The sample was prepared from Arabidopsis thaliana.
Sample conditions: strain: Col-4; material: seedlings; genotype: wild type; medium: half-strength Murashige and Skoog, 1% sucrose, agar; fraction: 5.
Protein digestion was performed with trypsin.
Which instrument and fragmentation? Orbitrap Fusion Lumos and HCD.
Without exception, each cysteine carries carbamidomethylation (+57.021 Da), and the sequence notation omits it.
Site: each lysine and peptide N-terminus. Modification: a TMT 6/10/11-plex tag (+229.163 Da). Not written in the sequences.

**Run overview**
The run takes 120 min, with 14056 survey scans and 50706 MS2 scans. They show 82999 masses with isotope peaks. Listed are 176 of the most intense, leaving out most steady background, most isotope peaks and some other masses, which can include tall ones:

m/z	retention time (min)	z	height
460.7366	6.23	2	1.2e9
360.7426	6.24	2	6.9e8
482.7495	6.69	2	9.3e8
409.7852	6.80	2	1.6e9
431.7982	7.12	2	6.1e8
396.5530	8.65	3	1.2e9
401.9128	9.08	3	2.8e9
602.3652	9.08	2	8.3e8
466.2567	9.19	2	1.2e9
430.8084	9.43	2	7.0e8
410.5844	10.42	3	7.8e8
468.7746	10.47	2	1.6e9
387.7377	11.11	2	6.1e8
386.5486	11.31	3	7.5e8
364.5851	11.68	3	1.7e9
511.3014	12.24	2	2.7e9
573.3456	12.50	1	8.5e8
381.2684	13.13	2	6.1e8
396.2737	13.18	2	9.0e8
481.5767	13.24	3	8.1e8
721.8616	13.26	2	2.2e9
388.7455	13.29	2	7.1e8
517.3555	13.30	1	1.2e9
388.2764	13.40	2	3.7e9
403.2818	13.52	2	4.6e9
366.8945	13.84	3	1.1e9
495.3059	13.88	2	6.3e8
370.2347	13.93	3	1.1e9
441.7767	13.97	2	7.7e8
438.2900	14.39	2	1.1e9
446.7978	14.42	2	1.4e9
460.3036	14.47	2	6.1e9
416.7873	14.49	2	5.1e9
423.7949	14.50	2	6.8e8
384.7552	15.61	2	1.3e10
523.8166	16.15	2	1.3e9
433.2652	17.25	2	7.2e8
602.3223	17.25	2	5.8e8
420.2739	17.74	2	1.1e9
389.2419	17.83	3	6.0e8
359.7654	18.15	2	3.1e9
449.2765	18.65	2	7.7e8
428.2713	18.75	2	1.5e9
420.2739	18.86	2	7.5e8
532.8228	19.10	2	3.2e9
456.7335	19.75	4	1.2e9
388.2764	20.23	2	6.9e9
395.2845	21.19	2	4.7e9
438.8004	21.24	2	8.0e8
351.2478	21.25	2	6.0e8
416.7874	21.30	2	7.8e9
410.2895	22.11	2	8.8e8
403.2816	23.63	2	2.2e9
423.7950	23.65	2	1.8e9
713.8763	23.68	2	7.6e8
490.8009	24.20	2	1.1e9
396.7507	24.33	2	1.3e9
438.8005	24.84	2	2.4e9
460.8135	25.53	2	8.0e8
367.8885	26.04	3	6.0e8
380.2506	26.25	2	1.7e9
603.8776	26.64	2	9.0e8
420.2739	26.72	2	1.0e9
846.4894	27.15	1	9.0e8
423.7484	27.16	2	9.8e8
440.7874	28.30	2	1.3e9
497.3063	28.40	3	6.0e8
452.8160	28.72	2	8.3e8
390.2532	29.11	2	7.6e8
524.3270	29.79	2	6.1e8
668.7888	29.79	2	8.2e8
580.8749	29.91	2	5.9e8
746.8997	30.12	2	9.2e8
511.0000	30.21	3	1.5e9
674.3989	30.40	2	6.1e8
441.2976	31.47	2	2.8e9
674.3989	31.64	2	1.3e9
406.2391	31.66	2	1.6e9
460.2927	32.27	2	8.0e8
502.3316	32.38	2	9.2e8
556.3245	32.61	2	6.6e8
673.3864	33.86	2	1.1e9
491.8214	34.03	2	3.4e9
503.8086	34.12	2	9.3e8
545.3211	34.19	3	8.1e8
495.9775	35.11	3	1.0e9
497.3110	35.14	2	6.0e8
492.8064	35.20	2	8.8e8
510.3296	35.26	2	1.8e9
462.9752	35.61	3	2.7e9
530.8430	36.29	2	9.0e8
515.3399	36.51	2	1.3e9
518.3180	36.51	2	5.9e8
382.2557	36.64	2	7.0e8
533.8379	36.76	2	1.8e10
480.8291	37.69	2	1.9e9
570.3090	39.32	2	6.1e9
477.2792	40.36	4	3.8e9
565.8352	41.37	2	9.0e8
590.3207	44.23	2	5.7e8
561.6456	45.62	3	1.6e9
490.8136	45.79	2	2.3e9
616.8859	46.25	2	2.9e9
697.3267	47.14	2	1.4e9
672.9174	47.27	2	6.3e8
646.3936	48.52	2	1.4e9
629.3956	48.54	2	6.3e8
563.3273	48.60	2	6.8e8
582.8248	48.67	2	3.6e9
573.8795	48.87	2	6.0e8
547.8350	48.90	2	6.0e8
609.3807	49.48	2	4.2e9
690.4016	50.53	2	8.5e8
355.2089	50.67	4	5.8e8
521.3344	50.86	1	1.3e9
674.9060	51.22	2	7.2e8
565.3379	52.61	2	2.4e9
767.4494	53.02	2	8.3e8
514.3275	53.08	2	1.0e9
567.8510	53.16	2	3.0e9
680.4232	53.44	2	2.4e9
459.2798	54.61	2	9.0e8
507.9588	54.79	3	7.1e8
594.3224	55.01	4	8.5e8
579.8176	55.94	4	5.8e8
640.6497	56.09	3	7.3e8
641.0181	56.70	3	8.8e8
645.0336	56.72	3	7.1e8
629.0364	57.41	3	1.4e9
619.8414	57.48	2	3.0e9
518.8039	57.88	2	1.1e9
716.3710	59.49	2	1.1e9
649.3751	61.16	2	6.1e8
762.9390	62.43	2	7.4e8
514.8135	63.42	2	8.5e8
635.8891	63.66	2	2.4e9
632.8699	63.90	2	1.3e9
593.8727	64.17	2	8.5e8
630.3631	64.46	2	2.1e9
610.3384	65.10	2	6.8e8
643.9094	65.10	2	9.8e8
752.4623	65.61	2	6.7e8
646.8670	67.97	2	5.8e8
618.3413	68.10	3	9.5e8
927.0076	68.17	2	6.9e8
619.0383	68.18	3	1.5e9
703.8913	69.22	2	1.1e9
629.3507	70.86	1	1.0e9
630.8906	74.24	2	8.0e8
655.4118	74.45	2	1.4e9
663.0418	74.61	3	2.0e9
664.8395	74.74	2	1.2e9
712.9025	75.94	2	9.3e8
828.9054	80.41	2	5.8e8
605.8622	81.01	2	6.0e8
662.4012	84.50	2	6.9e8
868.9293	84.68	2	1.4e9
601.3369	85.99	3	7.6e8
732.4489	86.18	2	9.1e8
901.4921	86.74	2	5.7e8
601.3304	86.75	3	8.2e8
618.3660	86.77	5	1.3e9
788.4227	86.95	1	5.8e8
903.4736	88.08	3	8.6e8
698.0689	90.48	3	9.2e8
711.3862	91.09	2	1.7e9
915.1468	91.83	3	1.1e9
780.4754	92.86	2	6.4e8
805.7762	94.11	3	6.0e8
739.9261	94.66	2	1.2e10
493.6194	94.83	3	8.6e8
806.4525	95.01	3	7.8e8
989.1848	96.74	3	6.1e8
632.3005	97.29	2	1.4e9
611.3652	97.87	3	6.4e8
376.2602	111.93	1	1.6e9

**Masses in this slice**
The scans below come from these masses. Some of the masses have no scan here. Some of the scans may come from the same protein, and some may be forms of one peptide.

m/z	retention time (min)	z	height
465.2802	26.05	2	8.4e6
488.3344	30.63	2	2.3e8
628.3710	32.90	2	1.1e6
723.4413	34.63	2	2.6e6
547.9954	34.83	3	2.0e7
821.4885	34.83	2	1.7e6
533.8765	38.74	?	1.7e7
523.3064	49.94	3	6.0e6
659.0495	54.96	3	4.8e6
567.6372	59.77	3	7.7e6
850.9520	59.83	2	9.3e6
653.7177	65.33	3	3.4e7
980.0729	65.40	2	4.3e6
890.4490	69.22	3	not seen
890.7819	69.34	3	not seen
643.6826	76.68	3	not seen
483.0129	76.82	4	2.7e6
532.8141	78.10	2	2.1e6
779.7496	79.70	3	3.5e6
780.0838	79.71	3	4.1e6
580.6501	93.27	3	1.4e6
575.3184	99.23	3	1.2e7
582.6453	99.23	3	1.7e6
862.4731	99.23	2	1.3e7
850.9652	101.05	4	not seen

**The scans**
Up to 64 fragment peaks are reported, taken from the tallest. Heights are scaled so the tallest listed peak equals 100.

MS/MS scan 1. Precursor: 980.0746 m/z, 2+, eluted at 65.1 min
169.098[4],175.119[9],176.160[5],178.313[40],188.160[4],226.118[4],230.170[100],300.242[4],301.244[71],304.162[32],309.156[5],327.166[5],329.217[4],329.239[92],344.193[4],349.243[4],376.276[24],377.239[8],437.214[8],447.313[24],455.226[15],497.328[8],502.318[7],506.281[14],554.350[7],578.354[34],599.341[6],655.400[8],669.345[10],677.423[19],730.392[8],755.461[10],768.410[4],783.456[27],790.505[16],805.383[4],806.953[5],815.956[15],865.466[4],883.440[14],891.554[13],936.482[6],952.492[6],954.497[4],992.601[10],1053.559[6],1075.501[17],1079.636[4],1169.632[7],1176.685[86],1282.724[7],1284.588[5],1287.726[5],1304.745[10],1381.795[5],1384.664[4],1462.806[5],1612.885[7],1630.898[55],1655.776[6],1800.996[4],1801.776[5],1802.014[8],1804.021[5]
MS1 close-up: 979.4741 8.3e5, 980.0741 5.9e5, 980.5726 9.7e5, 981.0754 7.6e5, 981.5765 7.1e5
Call: VPAGTQPSTTLVMAK
P(correct): 0.99
From: Uncharacterized protein (C24_LOCUS20762, A0A5S9Y0X2)
Matched peaks:
* 169.10 = internal PA
* 226.12 = internal QP
* 230.17 = whole tag
* 301.24 = a1
* 309.16 = internal TQP-H2O
* 327.17 = internal TQP
* 329.24 = b1
* 376.28 = y1
* 447.31 = y2
* 455.23 = internal PAGTQ
* 497.33 = b3
* 554.35 = b4
* 578.35 = y3
* 599.34 = internal PSTTLV
* 655.40 = b5
* 677.42 = y4
* 755.46 = a6
* 783.46 = b6
* 790.51 = y5
* 806.95 = y14-H2O 2+
* 815.96 = y14 2+
* 891.55 = y6
* 992.60 = y7
* 1079.64 = y8
* 1169.63 = b10
* 1176.69 = y9
* 1282.72 = b11
* 1287.73 = y10-NH3
* 1304.75 = y10
* 1381.80 = b12
* 1462.81 = y12
* 1612.89 = y14-H2O
* 1630.90 = y14

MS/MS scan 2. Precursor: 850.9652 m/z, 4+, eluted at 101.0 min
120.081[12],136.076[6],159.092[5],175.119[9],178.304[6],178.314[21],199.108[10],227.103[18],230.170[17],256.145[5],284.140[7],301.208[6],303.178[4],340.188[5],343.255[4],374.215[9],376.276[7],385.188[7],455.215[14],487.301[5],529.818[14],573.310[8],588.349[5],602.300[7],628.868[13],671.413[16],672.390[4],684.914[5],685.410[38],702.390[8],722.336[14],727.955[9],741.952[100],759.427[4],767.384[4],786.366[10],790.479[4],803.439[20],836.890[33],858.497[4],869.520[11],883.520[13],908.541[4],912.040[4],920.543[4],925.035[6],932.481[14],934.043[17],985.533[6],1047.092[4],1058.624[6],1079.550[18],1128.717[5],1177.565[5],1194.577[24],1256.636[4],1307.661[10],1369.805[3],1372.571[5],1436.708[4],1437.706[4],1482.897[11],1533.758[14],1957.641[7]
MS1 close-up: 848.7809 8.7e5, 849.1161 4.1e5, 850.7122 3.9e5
Call: EQDVKPTLLPWTPEIDFETNTLAQR picked at isotope +1
P(correct): 0.99
From: COP1-interacting protein 7 (CIP7, O80386)
Matched peaks:
* 120.08 = immonium F
* 159.09 = immonium W
* 175.12 = y1
* 199.11 = internal PT
* 227.10 = internal PE
* 230.17 = whole tag
* 256.15 = internal PW-CO
* 284.14 = internal PW
* 303.18 = y2
* 340.19 = internal PEI
* 374.22 = y3
* 385.19 = internal PWT
* 455.22 = internal PEID
* 487.30 = y4
* 529.82 = b5 2+
* 588.35 = y5
* 602.30 = b3
* 628.87 = b7 2+
* 685.41 = b8 2+
* 702.39 = y6
* 741.95 = b9 2+
* 767.38 = y13 2+
* 790.48 = b10 2+
* 803.44 = y7
* 883.52 = b11 2+
* 925.04 = b12-H2O 2+
* 932.48 = y8
* 934.04 = b12 2+
* 1047.09 = b14 2+
* 1058.62 = b5
* 1079.55 = y9
* 1194.58 = y10
* 1307.66 = y11
* 1369.81 = b8
* 1436.71 = y12
* 1437.71 = y12 13C
* 1482.90 = b9
* 1533.76 = y13

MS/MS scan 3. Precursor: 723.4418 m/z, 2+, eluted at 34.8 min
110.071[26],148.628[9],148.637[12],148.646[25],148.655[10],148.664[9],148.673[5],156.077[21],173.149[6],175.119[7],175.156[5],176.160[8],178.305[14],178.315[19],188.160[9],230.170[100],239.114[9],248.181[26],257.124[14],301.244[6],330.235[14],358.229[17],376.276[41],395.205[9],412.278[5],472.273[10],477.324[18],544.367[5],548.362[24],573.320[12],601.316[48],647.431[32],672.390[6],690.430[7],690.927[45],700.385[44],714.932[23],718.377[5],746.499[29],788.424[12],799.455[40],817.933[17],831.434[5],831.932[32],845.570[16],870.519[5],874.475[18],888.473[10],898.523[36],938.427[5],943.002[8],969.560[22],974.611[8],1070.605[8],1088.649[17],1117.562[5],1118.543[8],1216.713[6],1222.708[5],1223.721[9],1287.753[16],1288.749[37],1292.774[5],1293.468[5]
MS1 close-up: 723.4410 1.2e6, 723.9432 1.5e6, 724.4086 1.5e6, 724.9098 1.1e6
Call: QNEVVVATK
P(correct): 0.99
From: Pyridoxal reductase, chloroplastic (PLR1, Q56Y42)
Matched peaks:
* 230.17 = whole tag
* 330.24 = a1
* 358.23 = b1
* 376.28 = y1
* 472.27 = b2
* 477.32 = y2
* 548.36 = y3
* 573.32 = a3
* 601.32 = b3
* 647.43 = y4
* 672.39 = a4
* 700.39 = b4
* 714.93 = parent-NH3 2+
* 746.50 = y5
* 799.46 = b5
* 845.57 = y6
* 898.52 = b6
* 969.56 = b7
* 974.61 = y7
* 1070.61 = b8
* 1088.65 = y8

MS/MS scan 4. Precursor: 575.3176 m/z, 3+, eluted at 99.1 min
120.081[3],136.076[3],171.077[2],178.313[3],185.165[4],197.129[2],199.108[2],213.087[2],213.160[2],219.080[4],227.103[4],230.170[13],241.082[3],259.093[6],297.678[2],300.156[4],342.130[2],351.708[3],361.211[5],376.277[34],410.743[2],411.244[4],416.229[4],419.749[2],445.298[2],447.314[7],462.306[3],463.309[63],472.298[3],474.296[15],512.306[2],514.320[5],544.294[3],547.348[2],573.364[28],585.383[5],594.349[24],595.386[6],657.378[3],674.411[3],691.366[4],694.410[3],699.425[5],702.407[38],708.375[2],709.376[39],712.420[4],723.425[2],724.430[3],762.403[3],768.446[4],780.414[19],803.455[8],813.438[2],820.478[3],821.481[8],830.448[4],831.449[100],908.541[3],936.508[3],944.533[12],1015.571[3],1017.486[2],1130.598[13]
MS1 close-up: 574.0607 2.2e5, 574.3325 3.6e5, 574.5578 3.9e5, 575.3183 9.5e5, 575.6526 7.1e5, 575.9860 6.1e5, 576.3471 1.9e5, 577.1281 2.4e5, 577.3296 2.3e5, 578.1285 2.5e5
Call: MLVEELADMSK
P(correct): 0.99
From: Uncharacterized protein (C24_LOCUS20762, A0A5S9Y0X2)
Matched peaks:
* 185.17 = internal LV-CO
* 213.16 = internal LV
* 219.08 = internal MS
* 230.17 = whole tag
* 241.08 = internal EE-H2O
* 259.09 = internal EE
* 297.68 = y3 2+
* 300.16 = internal LAD
* 361.21 = b1
* 376.28 = y1
* 445.30 = y2-H2O
* 463.31 = y2
* 474.30 = b2
* 573.36 = b3
* 594.35 = y3
* 674.41 = a4
* 691.37 = y4-H2O
* 702.41 = b4
* 709.38 = y4
* 762.40 = y5-H2O
* 780.41 = y5
* 803.46 = a5
* 813.44 = b5-H2O
* 831.45 = b5
* 944.53 = b6
* 1015.57 = b7
* 1130.60 = b8

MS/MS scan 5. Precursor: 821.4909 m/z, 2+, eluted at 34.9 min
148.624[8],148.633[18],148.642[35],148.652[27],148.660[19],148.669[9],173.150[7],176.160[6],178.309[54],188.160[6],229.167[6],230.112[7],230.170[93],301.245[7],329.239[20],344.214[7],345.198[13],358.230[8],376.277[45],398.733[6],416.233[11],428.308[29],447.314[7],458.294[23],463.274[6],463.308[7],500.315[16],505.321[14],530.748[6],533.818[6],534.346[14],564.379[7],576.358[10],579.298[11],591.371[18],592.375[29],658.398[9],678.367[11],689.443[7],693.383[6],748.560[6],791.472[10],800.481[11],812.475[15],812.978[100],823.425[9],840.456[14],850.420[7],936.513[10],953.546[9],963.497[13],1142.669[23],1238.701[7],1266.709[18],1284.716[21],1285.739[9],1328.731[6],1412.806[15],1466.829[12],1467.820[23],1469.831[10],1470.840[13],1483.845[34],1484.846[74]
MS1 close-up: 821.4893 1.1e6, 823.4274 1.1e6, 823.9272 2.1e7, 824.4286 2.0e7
Call: NRPNEIIAEK
P(correct): 0.99
From: COP1-interacting protein 7 (CIP7, O80386)
Matched peaks:
* 230.17 = whole tag
* 344.21 = b1
* 376.28 = y1
* 500.32 = b2
* 505.32 = y2
* 533.82 = b7 2+
* 576.36 = y3
* 689.44 = y4
* 812.98 = parent-NH3 2+
* 823.43 = b5-NH3
* 840.46 = b5
* 936.51 = b6-NH3
* 953.55 = b6
* 1142.67 = y8
* 1266.71 = b9

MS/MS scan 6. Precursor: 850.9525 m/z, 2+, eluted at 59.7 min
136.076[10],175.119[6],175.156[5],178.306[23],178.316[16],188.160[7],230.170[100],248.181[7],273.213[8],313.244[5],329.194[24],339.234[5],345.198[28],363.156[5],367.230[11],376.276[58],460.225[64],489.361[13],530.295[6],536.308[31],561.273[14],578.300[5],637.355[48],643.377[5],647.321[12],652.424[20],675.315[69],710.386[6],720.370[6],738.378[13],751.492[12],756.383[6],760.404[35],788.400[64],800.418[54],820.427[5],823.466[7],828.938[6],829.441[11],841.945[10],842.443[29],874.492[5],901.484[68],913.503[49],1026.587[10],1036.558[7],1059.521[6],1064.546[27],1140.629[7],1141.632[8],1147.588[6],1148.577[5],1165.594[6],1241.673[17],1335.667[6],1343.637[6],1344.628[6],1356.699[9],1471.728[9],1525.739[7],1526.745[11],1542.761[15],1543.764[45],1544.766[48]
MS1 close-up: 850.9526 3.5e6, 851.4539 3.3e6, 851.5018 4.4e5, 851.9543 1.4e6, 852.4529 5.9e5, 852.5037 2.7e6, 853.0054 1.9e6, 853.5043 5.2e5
Call: DDTNILYTCK
P(correct): 0.99
From: Uncharacterized protein (C24_LOCUS20762, A0A5S9Y0X2)
Matched peaks:
* 136.08 = immonium Y
* 230.17 = whole tag
* 345.20 = b1
* 376.28 = y1
* 460.23 = b2
* 536.31 = y2
* 561.27 = b3
* 637.36 = y3
* 647.32 = a4
* 675.32 = b4
* 760.40 = a5
* 788.40 = b5
* 800.42 = y4
* 841.95 = parent-H2O 2+
* 842.44 = parent-NH3 2+
* 901.48 = b6
* 913.50 = y5
* 1026.59 = y6
* 1036.56 = a7
* 1064.55 = b7
* 1140.63 = y7
* 1141.63 = y7 13C
* 1147.59 = b8-H2O
* 1148.58 = b8-NH3
* 1165.59 = b8
* 1241.67 = y8
* 1356.70 = y9

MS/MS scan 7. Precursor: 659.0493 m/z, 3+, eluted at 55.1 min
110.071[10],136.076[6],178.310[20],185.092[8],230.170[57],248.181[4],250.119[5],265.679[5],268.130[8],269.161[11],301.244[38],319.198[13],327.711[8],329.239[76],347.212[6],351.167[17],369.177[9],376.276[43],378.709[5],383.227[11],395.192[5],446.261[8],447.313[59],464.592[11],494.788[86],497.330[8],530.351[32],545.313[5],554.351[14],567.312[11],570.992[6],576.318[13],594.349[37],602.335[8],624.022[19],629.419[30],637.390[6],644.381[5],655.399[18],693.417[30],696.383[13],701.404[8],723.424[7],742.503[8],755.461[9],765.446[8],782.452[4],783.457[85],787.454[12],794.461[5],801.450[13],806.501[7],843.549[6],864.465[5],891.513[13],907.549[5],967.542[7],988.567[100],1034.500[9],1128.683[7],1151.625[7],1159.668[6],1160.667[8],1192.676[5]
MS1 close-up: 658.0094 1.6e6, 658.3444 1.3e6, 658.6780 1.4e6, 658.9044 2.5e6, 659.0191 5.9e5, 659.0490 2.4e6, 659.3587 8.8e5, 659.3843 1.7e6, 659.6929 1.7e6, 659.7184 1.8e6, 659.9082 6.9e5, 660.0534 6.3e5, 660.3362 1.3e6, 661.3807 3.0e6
Compared with scan 1, this peptide measures about 15.99 Da heavier. Shared peaks include scan 1's b1, b3, b4, b5, b6, y1 and y2. Moved by the same mass: scan 1's y3 to 594.35, y4 to 693.42, y5 to 806.50, y6 to 907.55, y9 to 1192.68.
Call: VPAGTQPSTTLVM[+15.9949]AK
P(correct): 0.99
From: Uncharacterized protein (C24_LOCUS20762, A0A5S9Y0X2)
Matched peaks:
* 185.09 = internal PS
* 230.17 = whole tag
* 301.24 = a1
* 329.24 = b1
* 347.21 = y4 2+
* 376.28 = y1
* 447.31 = y2
* 497.33 = b3
* 530.35 = y3-CH4SO
* 554.35 = b4
* 594.35 = y3
* 629.42 = y4-CH4SO
* 637.39 = b5-H2O
* 655.40 = b5
* 693.42 = y4
* 742.50 = y5-CH4SO
* 755.46 = a6
* 765.45 = b6-H2O
* 783.46 = b6
* 806.50 = y5
* 843.55 = y6-CH4SO
* 907.55 = y6
* 967.54 = b8
* 1128.68 = y9-CH4SO
* 1151.63 = b10-H2O
* 1192.68 = y9
Further peaks fit a co-eluting peptide: SEVVGYM[+15.9949]GDDNLAK [z=3] - b3 545.31, b4 644.38, b5 701.40, b6 864.47

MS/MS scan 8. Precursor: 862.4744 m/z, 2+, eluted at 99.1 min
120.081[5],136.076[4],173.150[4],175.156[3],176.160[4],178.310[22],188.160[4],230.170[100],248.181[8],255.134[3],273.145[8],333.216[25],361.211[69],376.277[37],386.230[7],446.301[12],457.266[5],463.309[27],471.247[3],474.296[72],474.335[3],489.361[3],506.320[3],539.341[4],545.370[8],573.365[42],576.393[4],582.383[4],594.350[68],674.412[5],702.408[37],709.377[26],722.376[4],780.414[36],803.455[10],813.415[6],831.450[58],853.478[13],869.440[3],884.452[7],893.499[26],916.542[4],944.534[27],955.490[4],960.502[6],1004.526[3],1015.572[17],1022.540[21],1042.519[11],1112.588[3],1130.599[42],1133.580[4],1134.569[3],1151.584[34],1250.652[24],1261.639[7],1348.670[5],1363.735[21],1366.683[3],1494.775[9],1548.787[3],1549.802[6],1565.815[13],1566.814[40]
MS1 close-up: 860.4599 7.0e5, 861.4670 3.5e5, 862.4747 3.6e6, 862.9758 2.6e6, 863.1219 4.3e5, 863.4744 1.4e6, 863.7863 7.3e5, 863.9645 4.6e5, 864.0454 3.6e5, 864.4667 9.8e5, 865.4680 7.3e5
The same neutral mass as scan 4, at another charge and at about the same time. Recurring here: scan 4's b6, b7, b8, y1, y2, y3, y4 and y5.
Call: MLVEELADMSK
P(correct): 0.99
From: Uncharacterized protein (C24_LOCUS20762, A0A5S9Y0X2)
Matched peaks:
* 230.17 = whole tag
* 333.22 = a1
* 361.21 = b1
* 376.28 = y1
* 446.30 = a2
* 463.31 = y2
* 471.25 = internal LVEE
* 474.30 = b2
* 545.37 = a3
* 573.37 = b3
* 594.35 = y3
* 674.41 = a4
* 702.41 = b4
* 709.38 = y4
* 780.41 = y5
* 803.46 = a5
* 831.45 = b5
* 893.50 = y6
* 916.54 = a6
* 944.53 = b6
* 1004.53 = y7-H2O
* 1015.57 = b7
* 1022.54 = y7
* 1112.59 = b8-H2O
* 1130.60 = b8
* 1133.58 = y8-H2O
* 1151.58 = y8
* 1250.65 = y9
* 1261.64 = b9
* 1348.67 = b10
* 1363.74 = y10

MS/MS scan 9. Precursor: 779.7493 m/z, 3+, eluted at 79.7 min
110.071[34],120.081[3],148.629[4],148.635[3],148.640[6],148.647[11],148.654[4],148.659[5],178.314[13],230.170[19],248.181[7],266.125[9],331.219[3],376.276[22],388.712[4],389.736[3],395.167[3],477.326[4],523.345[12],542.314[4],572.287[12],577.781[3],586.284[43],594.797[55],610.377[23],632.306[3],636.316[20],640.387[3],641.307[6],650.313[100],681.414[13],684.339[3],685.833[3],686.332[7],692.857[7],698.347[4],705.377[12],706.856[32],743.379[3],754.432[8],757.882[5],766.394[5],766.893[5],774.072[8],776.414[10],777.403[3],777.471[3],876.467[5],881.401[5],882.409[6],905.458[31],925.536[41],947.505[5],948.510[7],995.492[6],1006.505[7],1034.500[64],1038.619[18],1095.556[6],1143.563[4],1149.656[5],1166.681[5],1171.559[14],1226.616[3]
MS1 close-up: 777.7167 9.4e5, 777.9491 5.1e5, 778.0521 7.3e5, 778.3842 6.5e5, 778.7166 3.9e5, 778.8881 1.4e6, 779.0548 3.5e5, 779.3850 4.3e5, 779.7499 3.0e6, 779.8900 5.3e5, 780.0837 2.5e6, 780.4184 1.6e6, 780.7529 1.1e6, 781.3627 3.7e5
Call: TGPGYAEEHQLFPASFK
P(correct): 0.99
From: Uncharacterized protein At4g26450 (At4g26450, P0CB21)
Matched peaks:
* 110.07 = immonium H
* 120.08 = immonium F
* 230.17 = whole tag
* 266.13 = internal HQ
* 331.22 = b1
* 376.28 = y1
* 389.74 = y5 2+
* 395.17 = internal EHQ
* 523.35 = y2
* 542.31 = b4
* 586.28 = b9 2+
* 610.38 = y3
* 641.31 = b10-H2O 2+
* 650.31 = b10 2+
* 681.41 = y4
* 698.35 = b11-NH3 2+
* 705.38 = b5
* 706.86 = b11 2+
* 774.07 = parent-NH3 3+
* 776.41 = b6
* 905.46 = b7
* 925.54 = y6
* 995.49 = y16-NH3 2+
* 1006.51 = a8
* 1034.50 = b8
* 1038.62 = y7
* 1143.56 = a9
* 1149.66 = y8-NH3
* 1166.68 = y8
* 1171.56 = b9

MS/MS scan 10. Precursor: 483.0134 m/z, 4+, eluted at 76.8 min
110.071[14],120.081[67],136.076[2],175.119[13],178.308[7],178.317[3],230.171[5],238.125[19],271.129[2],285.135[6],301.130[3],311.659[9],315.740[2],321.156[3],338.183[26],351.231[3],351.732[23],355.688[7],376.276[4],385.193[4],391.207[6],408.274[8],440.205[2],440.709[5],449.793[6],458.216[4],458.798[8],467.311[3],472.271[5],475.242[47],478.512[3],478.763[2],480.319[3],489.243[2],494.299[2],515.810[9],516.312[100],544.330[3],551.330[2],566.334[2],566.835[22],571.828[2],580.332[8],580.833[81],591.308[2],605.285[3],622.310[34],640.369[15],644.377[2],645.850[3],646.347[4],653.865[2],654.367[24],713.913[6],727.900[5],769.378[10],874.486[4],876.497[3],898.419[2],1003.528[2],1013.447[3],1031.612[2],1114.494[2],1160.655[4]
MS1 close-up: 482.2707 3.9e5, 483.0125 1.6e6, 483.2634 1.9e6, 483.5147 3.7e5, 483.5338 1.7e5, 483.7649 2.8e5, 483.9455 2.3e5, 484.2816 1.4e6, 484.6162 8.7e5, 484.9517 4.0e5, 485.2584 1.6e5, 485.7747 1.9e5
Call: KDITDEFFHYR
P(correct): 0.99
From: L-galactono-1,4-lactone dehydrogenase, mitochondrial (GLDH, Q9SU56)
Matched peaks:
* 110.07 = immonium H
* 120.08 = immonium F
* 136.08 = immonium Y
* 175.12 = y1
* 230.17 = whole tag
* 238.13 = y3 2+
* 285.14 = internal FH
* 301.13 = internal HY
* 311.66 = y4 2+
* 321.16 = y2-NH3
* 338.18 = y2
* 351.73 = b2 2+
* 385.19 = y5 2+
* 408.27 = b3 2+
* 440.71 = y6-H2O 2+
* 449.79 = b4-H2O 2+
* 458.22 = y3-NH3
* 458.80 = b4 2+
* 475.24 = y3
* 478.51 = parent-H2O 4+
* 478.76 = parent-H2O 4+ 13C
* 516.31 = b5 2+
* 571.83 = b6-H2O 2+
* 580.83 = b6 2+
* 605.29 = y4-NH3
* 622.31 = y4
* 645.85 = b7-NH3 2+
* 646.35 = b7-NH3 2+ 13C
* 654.37 = b7 2+
* 727.90 = b8 2+
* 769.38 = y5
* 898.42 = y6
* 1013.45 = y7
* 1031.61 = b5
* 1114.49 = y8
* 1160.66 = b6

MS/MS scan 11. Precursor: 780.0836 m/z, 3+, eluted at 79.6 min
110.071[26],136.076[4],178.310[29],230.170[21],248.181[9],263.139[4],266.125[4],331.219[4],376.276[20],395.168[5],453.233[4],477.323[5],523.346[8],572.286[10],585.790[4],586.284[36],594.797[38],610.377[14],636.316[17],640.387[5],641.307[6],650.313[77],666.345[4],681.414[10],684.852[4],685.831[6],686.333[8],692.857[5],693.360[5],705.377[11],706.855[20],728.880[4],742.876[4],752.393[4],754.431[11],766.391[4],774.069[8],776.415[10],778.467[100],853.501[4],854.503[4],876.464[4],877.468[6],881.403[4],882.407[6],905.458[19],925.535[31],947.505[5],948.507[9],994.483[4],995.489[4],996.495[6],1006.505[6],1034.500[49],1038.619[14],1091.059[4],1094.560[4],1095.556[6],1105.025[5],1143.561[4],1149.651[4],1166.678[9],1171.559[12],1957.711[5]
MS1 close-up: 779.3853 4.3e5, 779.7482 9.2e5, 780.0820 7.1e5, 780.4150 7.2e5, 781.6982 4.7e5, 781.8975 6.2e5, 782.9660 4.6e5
Call: TGPGYAEEHQLFPASFK picked at isotope +1
P(correct): 0.99
From: Uncharacterized protein At4g26450 (At4g26450, P0CB21)
Matched peaks:
* 110.07 = immonium H
* 136.08 = immonium Y
* 230.17 = whole tag
* 266.13 = internal HQ
* 331.22 = b1
* 376.28 = y1
* 395.17 = internal EHQ
* 523.35 = y2
* 586.28 = b9 2+
* 610.38 = y3
* 641.31 = b10-H2O 2+
* 650.31 = b10 2+
* 681.41 = y4
* 705.38 = b5
* 706.86 = b11 2+
* 774.07 = parent-NH3 3+
* 776.42 = b6
* 778.47 = y5
* 877.47 = a7
* 905.46 = b7
* 925.54 = y6
* 1006.51 = a8
* 1034.50 = b8
* 1038.62 = y7
* 1143.56 = a9
* 1149.65 = y8-NH3
* 1166.68 = y8
* 1171.56 = b9

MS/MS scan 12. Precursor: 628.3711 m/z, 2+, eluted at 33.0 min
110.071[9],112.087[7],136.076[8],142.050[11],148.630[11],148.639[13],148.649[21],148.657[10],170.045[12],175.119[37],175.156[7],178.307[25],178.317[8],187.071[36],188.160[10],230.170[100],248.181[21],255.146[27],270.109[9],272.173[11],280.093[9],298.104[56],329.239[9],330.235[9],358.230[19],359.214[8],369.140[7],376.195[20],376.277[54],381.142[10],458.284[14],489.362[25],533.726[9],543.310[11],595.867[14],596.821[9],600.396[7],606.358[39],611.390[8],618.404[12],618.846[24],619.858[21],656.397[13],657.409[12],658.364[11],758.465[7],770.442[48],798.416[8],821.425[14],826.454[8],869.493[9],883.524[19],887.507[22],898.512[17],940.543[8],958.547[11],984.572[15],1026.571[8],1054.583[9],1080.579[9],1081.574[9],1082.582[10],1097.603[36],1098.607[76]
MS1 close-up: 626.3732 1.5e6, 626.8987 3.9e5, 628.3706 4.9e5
Call: QQGLNITPR
P(correct): 0.99
From: Sucrose synthase 4 (SUS4, Q9LXL5)
Matched peaks:
* 112.09 = immonium R-NH3
* 175.12 = y1
* 230.17 = whole tag
* 255.15 = y2-NH3
* 272.17 = y2
* 330.24 = a1
* 358.23 = b1
* 543.31 = b3
* 619.86 = parent-NH3 2+
* 656.40 = b4
* 770.44 = b5
* 883.52 = b6
* 898.51 = y8
* 984.57 = b7

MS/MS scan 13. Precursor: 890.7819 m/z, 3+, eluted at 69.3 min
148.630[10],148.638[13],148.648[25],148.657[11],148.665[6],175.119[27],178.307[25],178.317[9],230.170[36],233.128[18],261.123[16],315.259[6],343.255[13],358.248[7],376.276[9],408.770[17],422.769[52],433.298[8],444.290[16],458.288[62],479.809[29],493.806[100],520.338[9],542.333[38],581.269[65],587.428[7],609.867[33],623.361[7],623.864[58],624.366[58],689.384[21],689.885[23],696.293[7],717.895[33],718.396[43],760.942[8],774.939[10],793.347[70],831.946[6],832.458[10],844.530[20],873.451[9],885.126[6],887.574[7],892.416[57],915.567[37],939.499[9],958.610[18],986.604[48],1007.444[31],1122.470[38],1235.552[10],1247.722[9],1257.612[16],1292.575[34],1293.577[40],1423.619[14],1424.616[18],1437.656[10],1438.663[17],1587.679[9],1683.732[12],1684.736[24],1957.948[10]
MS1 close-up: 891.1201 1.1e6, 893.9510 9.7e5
Call: KQEAAPYMGIDDVPDYNER picked at isotope +1
P(correct): 0.99
From: Uncharacterized protein At4g26450 (At4g26450, P0CB21)
Matched peaks:
* 175.12 = y1
* 230.17 = whole tag
* 233.13 = internal PY-CO
* 261.12 = internal PY
* 358.25 = b2 2+
* 422.77 = b3 2+
* 458.29 = b4 2+
* 493.81 = b5 2+
* 542.33 = b6 2+
* 581.27 = y4
* 587.43 = b1
* 623.86 = b7 2+
* 624.37 = b7 2+ 13C
* 689.38 = b8 2+
* 689.89 = b8 2+ 13C
* 696.29 = y5
* 717.90 = b9 2+
* 718.40 = b9 2+ 13C
* 793.35 = y6
* 831.95 = b11 2+
* 844.53 = b3
* 887.57 = a4
* 892.42 = y7
* 915.57 = b4
* 958.61 = a5
* 986.60 = b5
* 1007.44 = y8
* 1122.47 = y9
* 1235.55 = y10
* 1292.58 = y11
* 1293.58 = y11 13C
* 1423.62 = y12
* 1424.62 = y12 13C
* 1683.73 = y14
* 1684.74 = y14 13C

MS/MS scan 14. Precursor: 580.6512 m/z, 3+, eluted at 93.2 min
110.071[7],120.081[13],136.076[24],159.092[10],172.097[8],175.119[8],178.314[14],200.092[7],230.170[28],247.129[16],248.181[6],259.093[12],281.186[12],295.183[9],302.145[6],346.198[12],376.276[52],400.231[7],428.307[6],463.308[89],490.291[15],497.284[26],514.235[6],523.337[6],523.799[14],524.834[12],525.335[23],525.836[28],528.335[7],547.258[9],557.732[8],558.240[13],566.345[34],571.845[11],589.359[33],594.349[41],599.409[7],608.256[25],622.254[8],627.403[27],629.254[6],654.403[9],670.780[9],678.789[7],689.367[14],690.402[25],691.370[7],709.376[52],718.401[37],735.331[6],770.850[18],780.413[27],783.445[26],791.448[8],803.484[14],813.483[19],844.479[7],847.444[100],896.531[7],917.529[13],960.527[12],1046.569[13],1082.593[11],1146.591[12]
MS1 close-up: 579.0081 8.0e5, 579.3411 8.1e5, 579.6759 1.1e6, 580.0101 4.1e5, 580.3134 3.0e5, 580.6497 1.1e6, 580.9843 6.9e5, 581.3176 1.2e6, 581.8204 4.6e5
Against scan 8, the neutral mass is about 16.00 Da heavier. Shared peaks include that scan's y1, y2, y3, y4 and y5. Shifted by that mass: scan 8's b2 to 490.29, b3 to 589.36, b4 to 718.40, b5 to 847.44, b6 to 960.53.
Call: M[+15.9949]LVEELADMSK
P(correct): 0.99
From: Uncharacterized protein (C24_LOCUS20762, A0A5S9Y0X2)
Matched peaks:
* 230.17 = whole tag
* 259.09 = internal EE
* 376.28 = y1
* 463.31 = y2
* 490.29 = b2
* 589.36 = b3
* 594.35 = y3
* 654.40 = b4-CH4SO
* 690.40 = a4
* 691.37 = y4-H2O
* 709.38 = y4
* 718.40 = b4
* 780.41 = y5
* 783.45 = b5-CH4SO
* 847.44 = b5
* 896.53 = b6-CH4SO
* 960.53 = b6
* 1082.59 = b8-CH4SO
* 1146.59 = b8

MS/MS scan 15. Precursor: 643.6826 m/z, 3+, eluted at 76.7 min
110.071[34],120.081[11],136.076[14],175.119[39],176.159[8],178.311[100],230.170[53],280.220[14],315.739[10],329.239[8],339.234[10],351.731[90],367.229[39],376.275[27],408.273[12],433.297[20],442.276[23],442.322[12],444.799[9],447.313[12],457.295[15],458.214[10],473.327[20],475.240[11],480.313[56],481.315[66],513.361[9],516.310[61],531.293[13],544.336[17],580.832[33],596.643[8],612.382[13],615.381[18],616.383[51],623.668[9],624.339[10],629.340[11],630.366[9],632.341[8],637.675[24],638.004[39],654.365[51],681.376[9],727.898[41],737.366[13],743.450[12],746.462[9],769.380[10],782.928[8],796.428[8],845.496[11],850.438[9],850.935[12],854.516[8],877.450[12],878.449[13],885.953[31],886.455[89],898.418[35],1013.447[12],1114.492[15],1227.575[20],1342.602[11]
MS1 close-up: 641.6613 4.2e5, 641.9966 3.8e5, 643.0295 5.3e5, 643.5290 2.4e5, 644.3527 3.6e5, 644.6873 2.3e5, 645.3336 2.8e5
Same neutral mass as scan 10, at another charge and at about the same time. Recurring here: scan 10's b7 2+, b8 2+, y1, y3, y5, y6, y7 and y8.
Call: KDITDEFFHYR
P(correct): 0.99
From: L-galactono-1,4-lactone dehydrogenase, mitochondrial (GLDH, Q9SU56)
Matched peaks:
* 110.07 = immonium H
* 120.08 = immonium F
* 136.08 = immonium Y
* 175.12 = y1
* 230.17 = whole tag
* 351.73 = b2 2+
* 408.27 = b3 2+
* 458.21 = y3-NH3
* 475.24 = y3
* 516.31 = b5 2+
* 580.83 = b6 2+
* 637.68 = parent-H2O 3+
* 638.00 = parent-NH3 3+
* 654.37 = b7 2+
* 727.90 = b8 2+
* 769.38 = y5
* 796.43 = b9 2+
* 898.42 = y6
* 1013.45 = y7
* 1114.49 = y8
* 1227.58 = y9
* 1342.60 = y10
Further peaks fit a co-eluting peptide: DSVVLSGGPDYAVPLGR [z=3] - y4 442.28, b3 531.29, y6 612.38, b4 630.37, b5 743.45

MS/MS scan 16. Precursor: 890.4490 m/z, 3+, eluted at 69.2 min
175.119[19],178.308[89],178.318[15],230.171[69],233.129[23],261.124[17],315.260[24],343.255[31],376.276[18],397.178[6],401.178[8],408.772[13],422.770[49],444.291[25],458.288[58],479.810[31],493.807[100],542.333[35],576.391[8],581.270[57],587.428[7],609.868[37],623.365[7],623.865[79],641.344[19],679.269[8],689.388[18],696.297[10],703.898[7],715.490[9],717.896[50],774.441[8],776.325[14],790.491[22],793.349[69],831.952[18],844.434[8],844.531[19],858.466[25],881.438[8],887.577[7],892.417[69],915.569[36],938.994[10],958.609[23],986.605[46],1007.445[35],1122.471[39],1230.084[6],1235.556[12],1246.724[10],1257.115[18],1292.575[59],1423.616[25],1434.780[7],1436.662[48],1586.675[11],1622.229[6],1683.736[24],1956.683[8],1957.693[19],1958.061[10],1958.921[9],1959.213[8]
Call: KQEAAPYMGIDDVPDYNER
P(correct): 0.99
From: Uncharacterized protein At4g26450 (At4g26450, P0CB21)
Matched peaks:
* 175.12 = y1
* 230.17 = whole tag
* 233.13 = internal PY-CO
* 261.12 = internal PY
* 397.18 = y6 2+
* 401.18 = y3-NH3
* 422.77 = b3 2+
* 458.29 = b4 2+
* 493.81 = b5 2+
* 542.33 = b6 2+
* 581.27 = y4
* 587.43 = b1
* 623.87 = b7 2+
* 679.27 = y5-NH3
* 689.39 = b8 2+
* 696.30 = y5
* 715.49 = b2
* 717.90 = b9 2+
* 774.44 = b10 2+
* 776.33 = y6-NH3
* 793.35 = y6
* 831.95 = b11 2+
* 844.53 = b3
* 887.58 = a4
* 892.42 = y7
* 915.57 = b4
* 938.99 = b13 2+
* 958.61 = a5
* 986.61 = b5
* 1007.45 = y8
* 1122.47 = y9
* 1235.56 = y10
* 1246.72 = b7
* 1292.58 = y11
* 1423.62 = y12
* 1434.78 = b9
* 1586.68 = y13
* 1683.74 = y14

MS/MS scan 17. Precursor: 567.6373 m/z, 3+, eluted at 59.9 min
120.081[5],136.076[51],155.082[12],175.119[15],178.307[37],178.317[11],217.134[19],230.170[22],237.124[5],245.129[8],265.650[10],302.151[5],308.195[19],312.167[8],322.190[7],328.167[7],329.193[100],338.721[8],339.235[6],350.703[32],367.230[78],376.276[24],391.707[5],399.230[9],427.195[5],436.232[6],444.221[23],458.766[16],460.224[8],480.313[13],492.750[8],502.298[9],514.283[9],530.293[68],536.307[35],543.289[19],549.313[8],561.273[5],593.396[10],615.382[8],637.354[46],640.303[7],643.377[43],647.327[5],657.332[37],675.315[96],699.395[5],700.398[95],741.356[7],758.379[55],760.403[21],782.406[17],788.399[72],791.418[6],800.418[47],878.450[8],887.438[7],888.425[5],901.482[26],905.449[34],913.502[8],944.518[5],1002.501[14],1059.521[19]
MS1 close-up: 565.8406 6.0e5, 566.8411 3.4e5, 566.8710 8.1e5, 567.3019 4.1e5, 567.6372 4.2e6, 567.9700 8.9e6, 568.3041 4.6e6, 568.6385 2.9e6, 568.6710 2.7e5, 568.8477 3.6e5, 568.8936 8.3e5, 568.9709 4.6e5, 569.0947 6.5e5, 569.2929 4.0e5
Same neutral mass as scan 6, in a different charge state and at about the same time. The peaks in common include scan 6's b4, b5, b6, y1, y2, y3, y4 and y5.
Call: DDTNILYTCK
P(correct): 0.99
From: Uncharacterized protein (C24_LOCUS20762, A0A5S9Y0X2)
Matched peaks:
* 136.08 = immonium Y
* 230.17 = whole tag
* 376.28 = y1
* 391.71 = y4-H2O 2+
* 460.22 = b2
* 536.31 = y2
* 561.27 = b3
* 637.35 = y3
* 675.32 = b4
* 760.40 = a5
* 782.41 = y4-H2O
* 788.40 = b5
* 800.42 = y4
* 901.48 = b6
* 913.50 = y5
Further peaks fit a co-eluting peptide: HYLGPFTNVDGPR [z=3] - y1 175.12, y3 329.19, y4 444.22, b2 530.29, y5 543.29, b3 643.38, y6 657.33, b4 700.40, y7 758.38, y8 905.45, b6 944.52, y9 1002.50, y10 1059.52

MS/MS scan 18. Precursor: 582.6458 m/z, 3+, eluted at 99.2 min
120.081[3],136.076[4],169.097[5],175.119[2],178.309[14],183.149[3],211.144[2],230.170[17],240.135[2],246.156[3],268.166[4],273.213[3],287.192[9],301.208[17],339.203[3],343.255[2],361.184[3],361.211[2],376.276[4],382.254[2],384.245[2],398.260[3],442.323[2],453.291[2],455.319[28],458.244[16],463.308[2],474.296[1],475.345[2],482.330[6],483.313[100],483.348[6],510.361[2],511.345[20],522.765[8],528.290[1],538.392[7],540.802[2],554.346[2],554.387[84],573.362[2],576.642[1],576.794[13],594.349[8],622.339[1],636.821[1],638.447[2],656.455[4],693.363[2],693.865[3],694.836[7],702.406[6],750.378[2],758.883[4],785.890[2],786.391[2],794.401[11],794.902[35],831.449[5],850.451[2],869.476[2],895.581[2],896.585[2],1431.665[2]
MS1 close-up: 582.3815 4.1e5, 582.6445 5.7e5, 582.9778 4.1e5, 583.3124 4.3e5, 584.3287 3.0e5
Call: MLVEELADMSK and a sodium ion in place of a proton (+21.982 Da), position not fixed by the fragments
P(correct): 0.40
From: Uncharacterized protein (C24_LOCUS20762, A0A5S9Y0X2), if the peptide is right
Matched peaks:
* 230.17 = whole tag
* 361.21 = b1
* 376.28 = y1
* 458.24 = y6 2+
* 463.31 = y2
* 474.30 = b2
* 522.77 = y7 2+
* 573.36 = b3
* 576.64 = parent-H2O 3+
* 594.35 = y3
* 636.82 = y9 2+
* 693.36 = y10 2+
* 693.87 = y10 2+ 13C
* 702.41 = b4
* 831.45 = b5

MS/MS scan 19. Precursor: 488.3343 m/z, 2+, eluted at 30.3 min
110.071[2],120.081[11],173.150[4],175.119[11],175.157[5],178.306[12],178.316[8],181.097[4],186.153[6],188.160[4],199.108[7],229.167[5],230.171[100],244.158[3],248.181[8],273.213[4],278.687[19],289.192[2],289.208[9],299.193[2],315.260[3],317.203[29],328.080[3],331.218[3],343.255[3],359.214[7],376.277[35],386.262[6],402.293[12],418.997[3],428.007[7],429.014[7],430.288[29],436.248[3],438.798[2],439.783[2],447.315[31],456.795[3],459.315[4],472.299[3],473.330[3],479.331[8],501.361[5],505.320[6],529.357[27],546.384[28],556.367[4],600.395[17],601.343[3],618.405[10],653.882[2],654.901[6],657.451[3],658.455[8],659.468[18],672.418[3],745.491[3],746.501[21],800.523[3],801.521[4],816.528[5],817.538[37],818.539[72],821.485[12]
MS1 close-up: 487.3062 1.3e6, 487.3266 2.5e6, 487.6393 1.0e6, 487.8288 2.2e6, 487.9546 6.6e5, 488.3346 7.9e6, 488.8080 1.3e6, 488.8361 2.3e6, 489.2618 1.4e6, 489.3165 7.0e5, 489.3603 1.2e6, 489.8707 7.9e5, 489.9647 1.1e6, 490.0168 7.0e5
Call: not identified

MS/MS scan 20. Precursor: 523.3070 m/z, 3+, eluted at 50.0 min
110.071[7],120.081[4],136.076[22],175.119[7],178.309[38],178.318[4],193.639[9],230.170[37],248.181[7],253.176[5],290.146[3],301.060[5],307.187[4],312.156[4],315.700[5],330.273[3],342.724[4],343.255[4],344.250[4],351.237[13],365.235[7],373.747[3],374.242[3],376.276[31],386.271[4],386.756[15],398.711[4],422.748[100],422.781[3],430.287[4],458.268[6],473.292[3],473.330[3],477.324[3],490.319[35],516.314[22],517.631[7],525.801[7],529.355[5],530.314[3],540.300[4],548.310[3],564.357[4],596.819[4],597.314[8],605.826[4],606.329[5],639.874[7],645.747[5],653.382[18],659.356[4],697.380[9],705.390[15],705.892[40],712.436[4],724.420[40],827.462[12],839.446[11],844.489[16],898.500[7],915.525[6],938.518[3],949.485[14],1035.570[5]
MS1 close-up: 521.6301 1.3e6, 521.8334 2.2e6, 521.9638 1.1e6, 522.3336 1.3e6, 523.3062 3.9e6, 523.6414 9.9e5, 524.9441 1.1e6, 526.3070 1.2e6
Call: RFPVDAYNK
P(correct): 0.99
From: L-galactono-1,4-lactone dehydrogenase, mitochondrial (GLDH, Q9SU56)
Matched peaks:
* 120.08 = immonium F
* 136.08 = immonium Y
* 193.64 = b1 2+
* 230.17 = whole tag
* 307.19 = b3-NH3 2+
* 312.16 = internal PVD
* 315.70 = b3 2+
* 365.24 = b4 2+
* 376.28 = y1
* 386.27 = b1
* 422.75 = b5 2+
* 458.27 = b6 2+
* 473.29 = y2-NH3
* 490.32 = y2
* 516.31 = b2-NH3
* 517.63 = parent-NH3 3+
* 596.82 = b8 2+
* 653.38 = y3
* 712.44 = b4-NH3
* 724.42 = y4
* 827.46 = b5-NH3
* 839.45 = y5
* 844.49 = b5
* 898.50 = b6-NH3
* 915.53 = b6
* 938.52 = y6
* 1035.57 = y7

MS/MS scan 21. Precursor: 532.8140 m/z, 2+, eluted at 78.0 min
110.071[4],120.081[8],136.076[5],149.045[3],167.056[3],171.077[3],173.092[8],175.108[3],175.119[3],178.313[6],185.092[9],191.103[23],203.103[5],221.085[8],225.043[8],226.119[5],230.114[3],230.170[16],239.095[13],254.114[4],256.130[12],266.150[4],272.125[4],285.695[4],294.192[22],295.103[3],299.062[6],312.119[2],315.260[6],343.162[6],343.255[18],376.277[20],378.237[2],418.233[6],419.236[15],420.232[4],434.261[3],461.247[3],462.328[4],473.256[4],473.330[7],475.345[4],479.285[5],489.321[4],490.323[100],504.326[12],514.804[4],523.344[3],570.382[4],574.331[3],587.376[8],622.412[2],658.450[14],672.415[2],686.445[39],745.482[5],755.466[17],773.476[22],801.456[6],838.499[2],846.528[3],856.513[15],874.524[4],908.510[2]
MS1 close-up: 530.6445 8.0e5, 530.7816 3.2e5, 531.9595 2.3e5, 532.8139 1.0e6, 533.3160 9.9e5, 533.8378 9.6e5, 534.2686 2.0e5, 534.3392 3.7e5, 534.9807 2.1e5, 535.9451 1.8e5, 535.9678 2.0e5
Call: LFPVSTTA
P(correct): 0.98
From: L-galactono-1,4-lactone dehydrogenase, mitochondrial (GLDH, Q9SU56)
Matched peaks:
* 120.08 = immonium F
* 173.09 = y2-H2O
* 175.11 = internal TT-CO
* 185.09 = internal TT-H2O
* 191.10 = y2
* 203.10 = internal TT
* 230.17 = whole tag
* 315.26 = a1
* 343.26 = b1
* 462.33 = a2
* 490.32 = b2
* 587.38 = b3
* 658.45 = a4
* 686.45 = b4
* 745.48 = a5
* 755.47 = b5-H2O
* 773.48 = b5
* 846.53 = a6
* 856.51 = b6-H2O
* 874.52 = b6

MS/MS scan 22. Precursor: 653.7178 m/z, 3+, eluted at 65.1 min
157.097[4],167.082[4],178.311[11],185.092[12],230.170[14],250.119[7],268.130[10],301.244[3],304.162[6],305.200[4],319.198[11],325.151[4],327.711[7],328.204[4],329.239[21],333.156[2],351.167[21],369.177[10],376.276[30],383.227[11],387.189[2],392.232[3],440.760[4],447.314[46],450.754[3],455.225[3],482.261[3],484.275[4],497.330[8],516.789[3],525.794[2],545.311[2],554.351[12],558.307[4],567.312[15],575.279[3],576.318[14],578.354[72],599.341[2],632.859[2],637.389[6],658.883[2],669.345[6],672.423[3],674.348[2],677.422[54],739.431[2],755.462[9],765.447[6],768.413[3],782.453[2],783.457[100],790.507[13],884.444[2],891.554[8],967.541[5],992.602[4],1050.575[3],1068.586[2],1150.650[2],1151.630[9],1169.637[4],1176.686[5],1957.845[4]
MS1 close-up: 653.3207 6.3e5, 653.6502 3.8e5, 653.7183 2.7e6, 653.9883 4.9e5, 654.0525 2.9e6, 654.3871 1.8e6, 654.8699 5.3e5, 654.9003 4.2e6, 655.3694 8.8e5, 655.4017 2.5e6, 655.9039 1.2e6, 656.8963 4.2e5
Same neutral mass as scan 1, at another charge and at about the same time. Shared peaks include scan 1's y1, y2, y3, y4, y5, y6, y7 and y9.
Call: VPAGTQPSTTLVMAK
P(correct): 0.99
From: Uncharacterized protein (C24_LOCUS20762, A0A5S9Y0X2)
Matched peaks:
* 157.10 = internal PS-CO
* 167.08 = internal PS-H2O
* 185.09 = internal PS
* 230.17 = whole tag
* 301.24 = a1
* 329.24 = b1
* 376.28 = y1
* 387.19 = internal PSTT
* 447.31 = y2
* 455.23 = internal PAGTQ
* 497.33 = b3
* 554.35 = b4
* 578.35 = y3
* 599.34 = internal PSTTLV
* 637.39 = b5-H2O
* 677.42 = y4
* 755.46 = a6
* 765.45 = b6-H2O
* 783.46 = b6
* 790.51 = y5
* 891.55 = y6
* 967.54 = b8
* 992.60 = y7
* 1050.58 = b9-H2O
* 1068.59 = b9
* 1151.63 = b10-H2O
* 1169.64 = b10
* 1176.69 = y9

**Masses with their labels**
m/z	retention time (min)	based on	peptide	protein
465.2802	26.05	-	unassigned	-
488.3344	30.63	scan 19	unassigned	-
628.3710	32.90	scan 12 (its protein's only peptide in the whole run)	QQGLNITPR	SUS4 (rests on one peptide)
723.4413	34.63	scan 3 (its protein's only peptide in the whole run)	QNEVVVATK	PLR1 (rests on one peptide)
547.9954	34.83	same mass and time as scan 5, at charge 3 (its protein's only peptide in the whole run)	NRPNEIIAEK	CIP7 (rests on one peptide)
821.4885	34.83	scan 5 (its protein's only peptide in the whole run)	NRPNEIIAEK	CIP7 (rests on one peptide)
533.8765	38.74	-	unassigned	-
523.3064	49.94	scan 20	RFPVDAYNK	GLDH
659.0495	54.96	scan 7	VPAGTQPSTTLVM[+15.9949]AK	Uncharacterized protein (A0A5S9Y0X2)
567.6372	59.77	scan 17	DDTNILYTCK	Uncharacterized protein (A0A5S9Y0X2)
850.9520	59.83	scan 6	DDTNILYTCK	Uncharacterized protein (A0A5S9Y0X2)
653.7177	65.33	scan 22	VPAGTQPSTTLVMAK	Uncharacterized protein (A0A5S9Y0X2)
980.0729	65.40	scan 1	VPAGTQPSTTLVMAK	Uncharacterized protein (A0A5S9Y0X2)
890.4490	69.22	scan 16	KQEAAPYMGIDDVPDYNER	At4g26450
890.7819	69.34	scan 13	KQEAAPYMGIDDVPDYNER picked at isotope +1	At4g26450
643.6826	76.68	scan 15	KDITDEFFHYR	GLDH
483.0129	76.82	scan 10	KDITDEFFHYR	GLDH
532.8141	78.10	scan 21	LFPVSTTA	GLDH
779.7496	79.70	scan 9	TGPGYAEEHQLFPASFK	At4g26450
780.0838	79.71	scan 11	TGPGYAEEHQLFPASFK picked at isotope +1	At4g26450
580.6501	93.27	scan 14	M[+15.9949]LVEELADMSK	Uncharacterized protein (A0A5S9Y0X2)
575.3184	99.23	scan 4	MLVEELADMSK	Uncharacterized protein (A0A5S9Y0X2)
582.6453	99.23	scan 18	MLVEELADMSK with a sodium ion in place of a proton (+21.982 Da); the site is not settled (only a guess)	Uncharacterized protein (A0A5S9Y0X2), if the peptide is right
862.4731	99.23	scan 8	MLVEELADMSK	Uncharacterized protein (A0A5S9Y0X2)
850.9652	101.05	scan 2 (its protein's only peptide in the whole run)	EQDVKPTLLPWTPEIDFETNTLAQR picked at isotope +1	CIP7 (rests on one peptide)

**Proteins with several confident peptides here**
- Scans 1, 4, 6, 7, 8, 14, 17 and 22: 3 peptides of Uncharacterized protein (C24_LOCUS20762, A0A5S9Y0X2). These scans cover residues 367-376, 401-415 and 448-458 of its 466 residues. Scan 18 may belong here too.
- Scans 2 and 5: 2 peptides of COP1-interacting protein 7 (CIP7, O80386). These scans cover residues 670-694 and 938-947 of its 1058 residues.
- Scans 9, 11, 13 and 16: 2 peptides of Uncharacterized protein At4g26450 (At4g26450, P0CB21). These scans cover residues 526-542 and 613-631 of its 708 residues.
- Scans 10, 15, 20 and 21: 3 peptides of L-galactono-1,4-lactone dehydrogenase, mitochondrial (GLDH, Q9SU56). These scans cover residues 527-537, 576-584 and 603-610 of its 610 residues.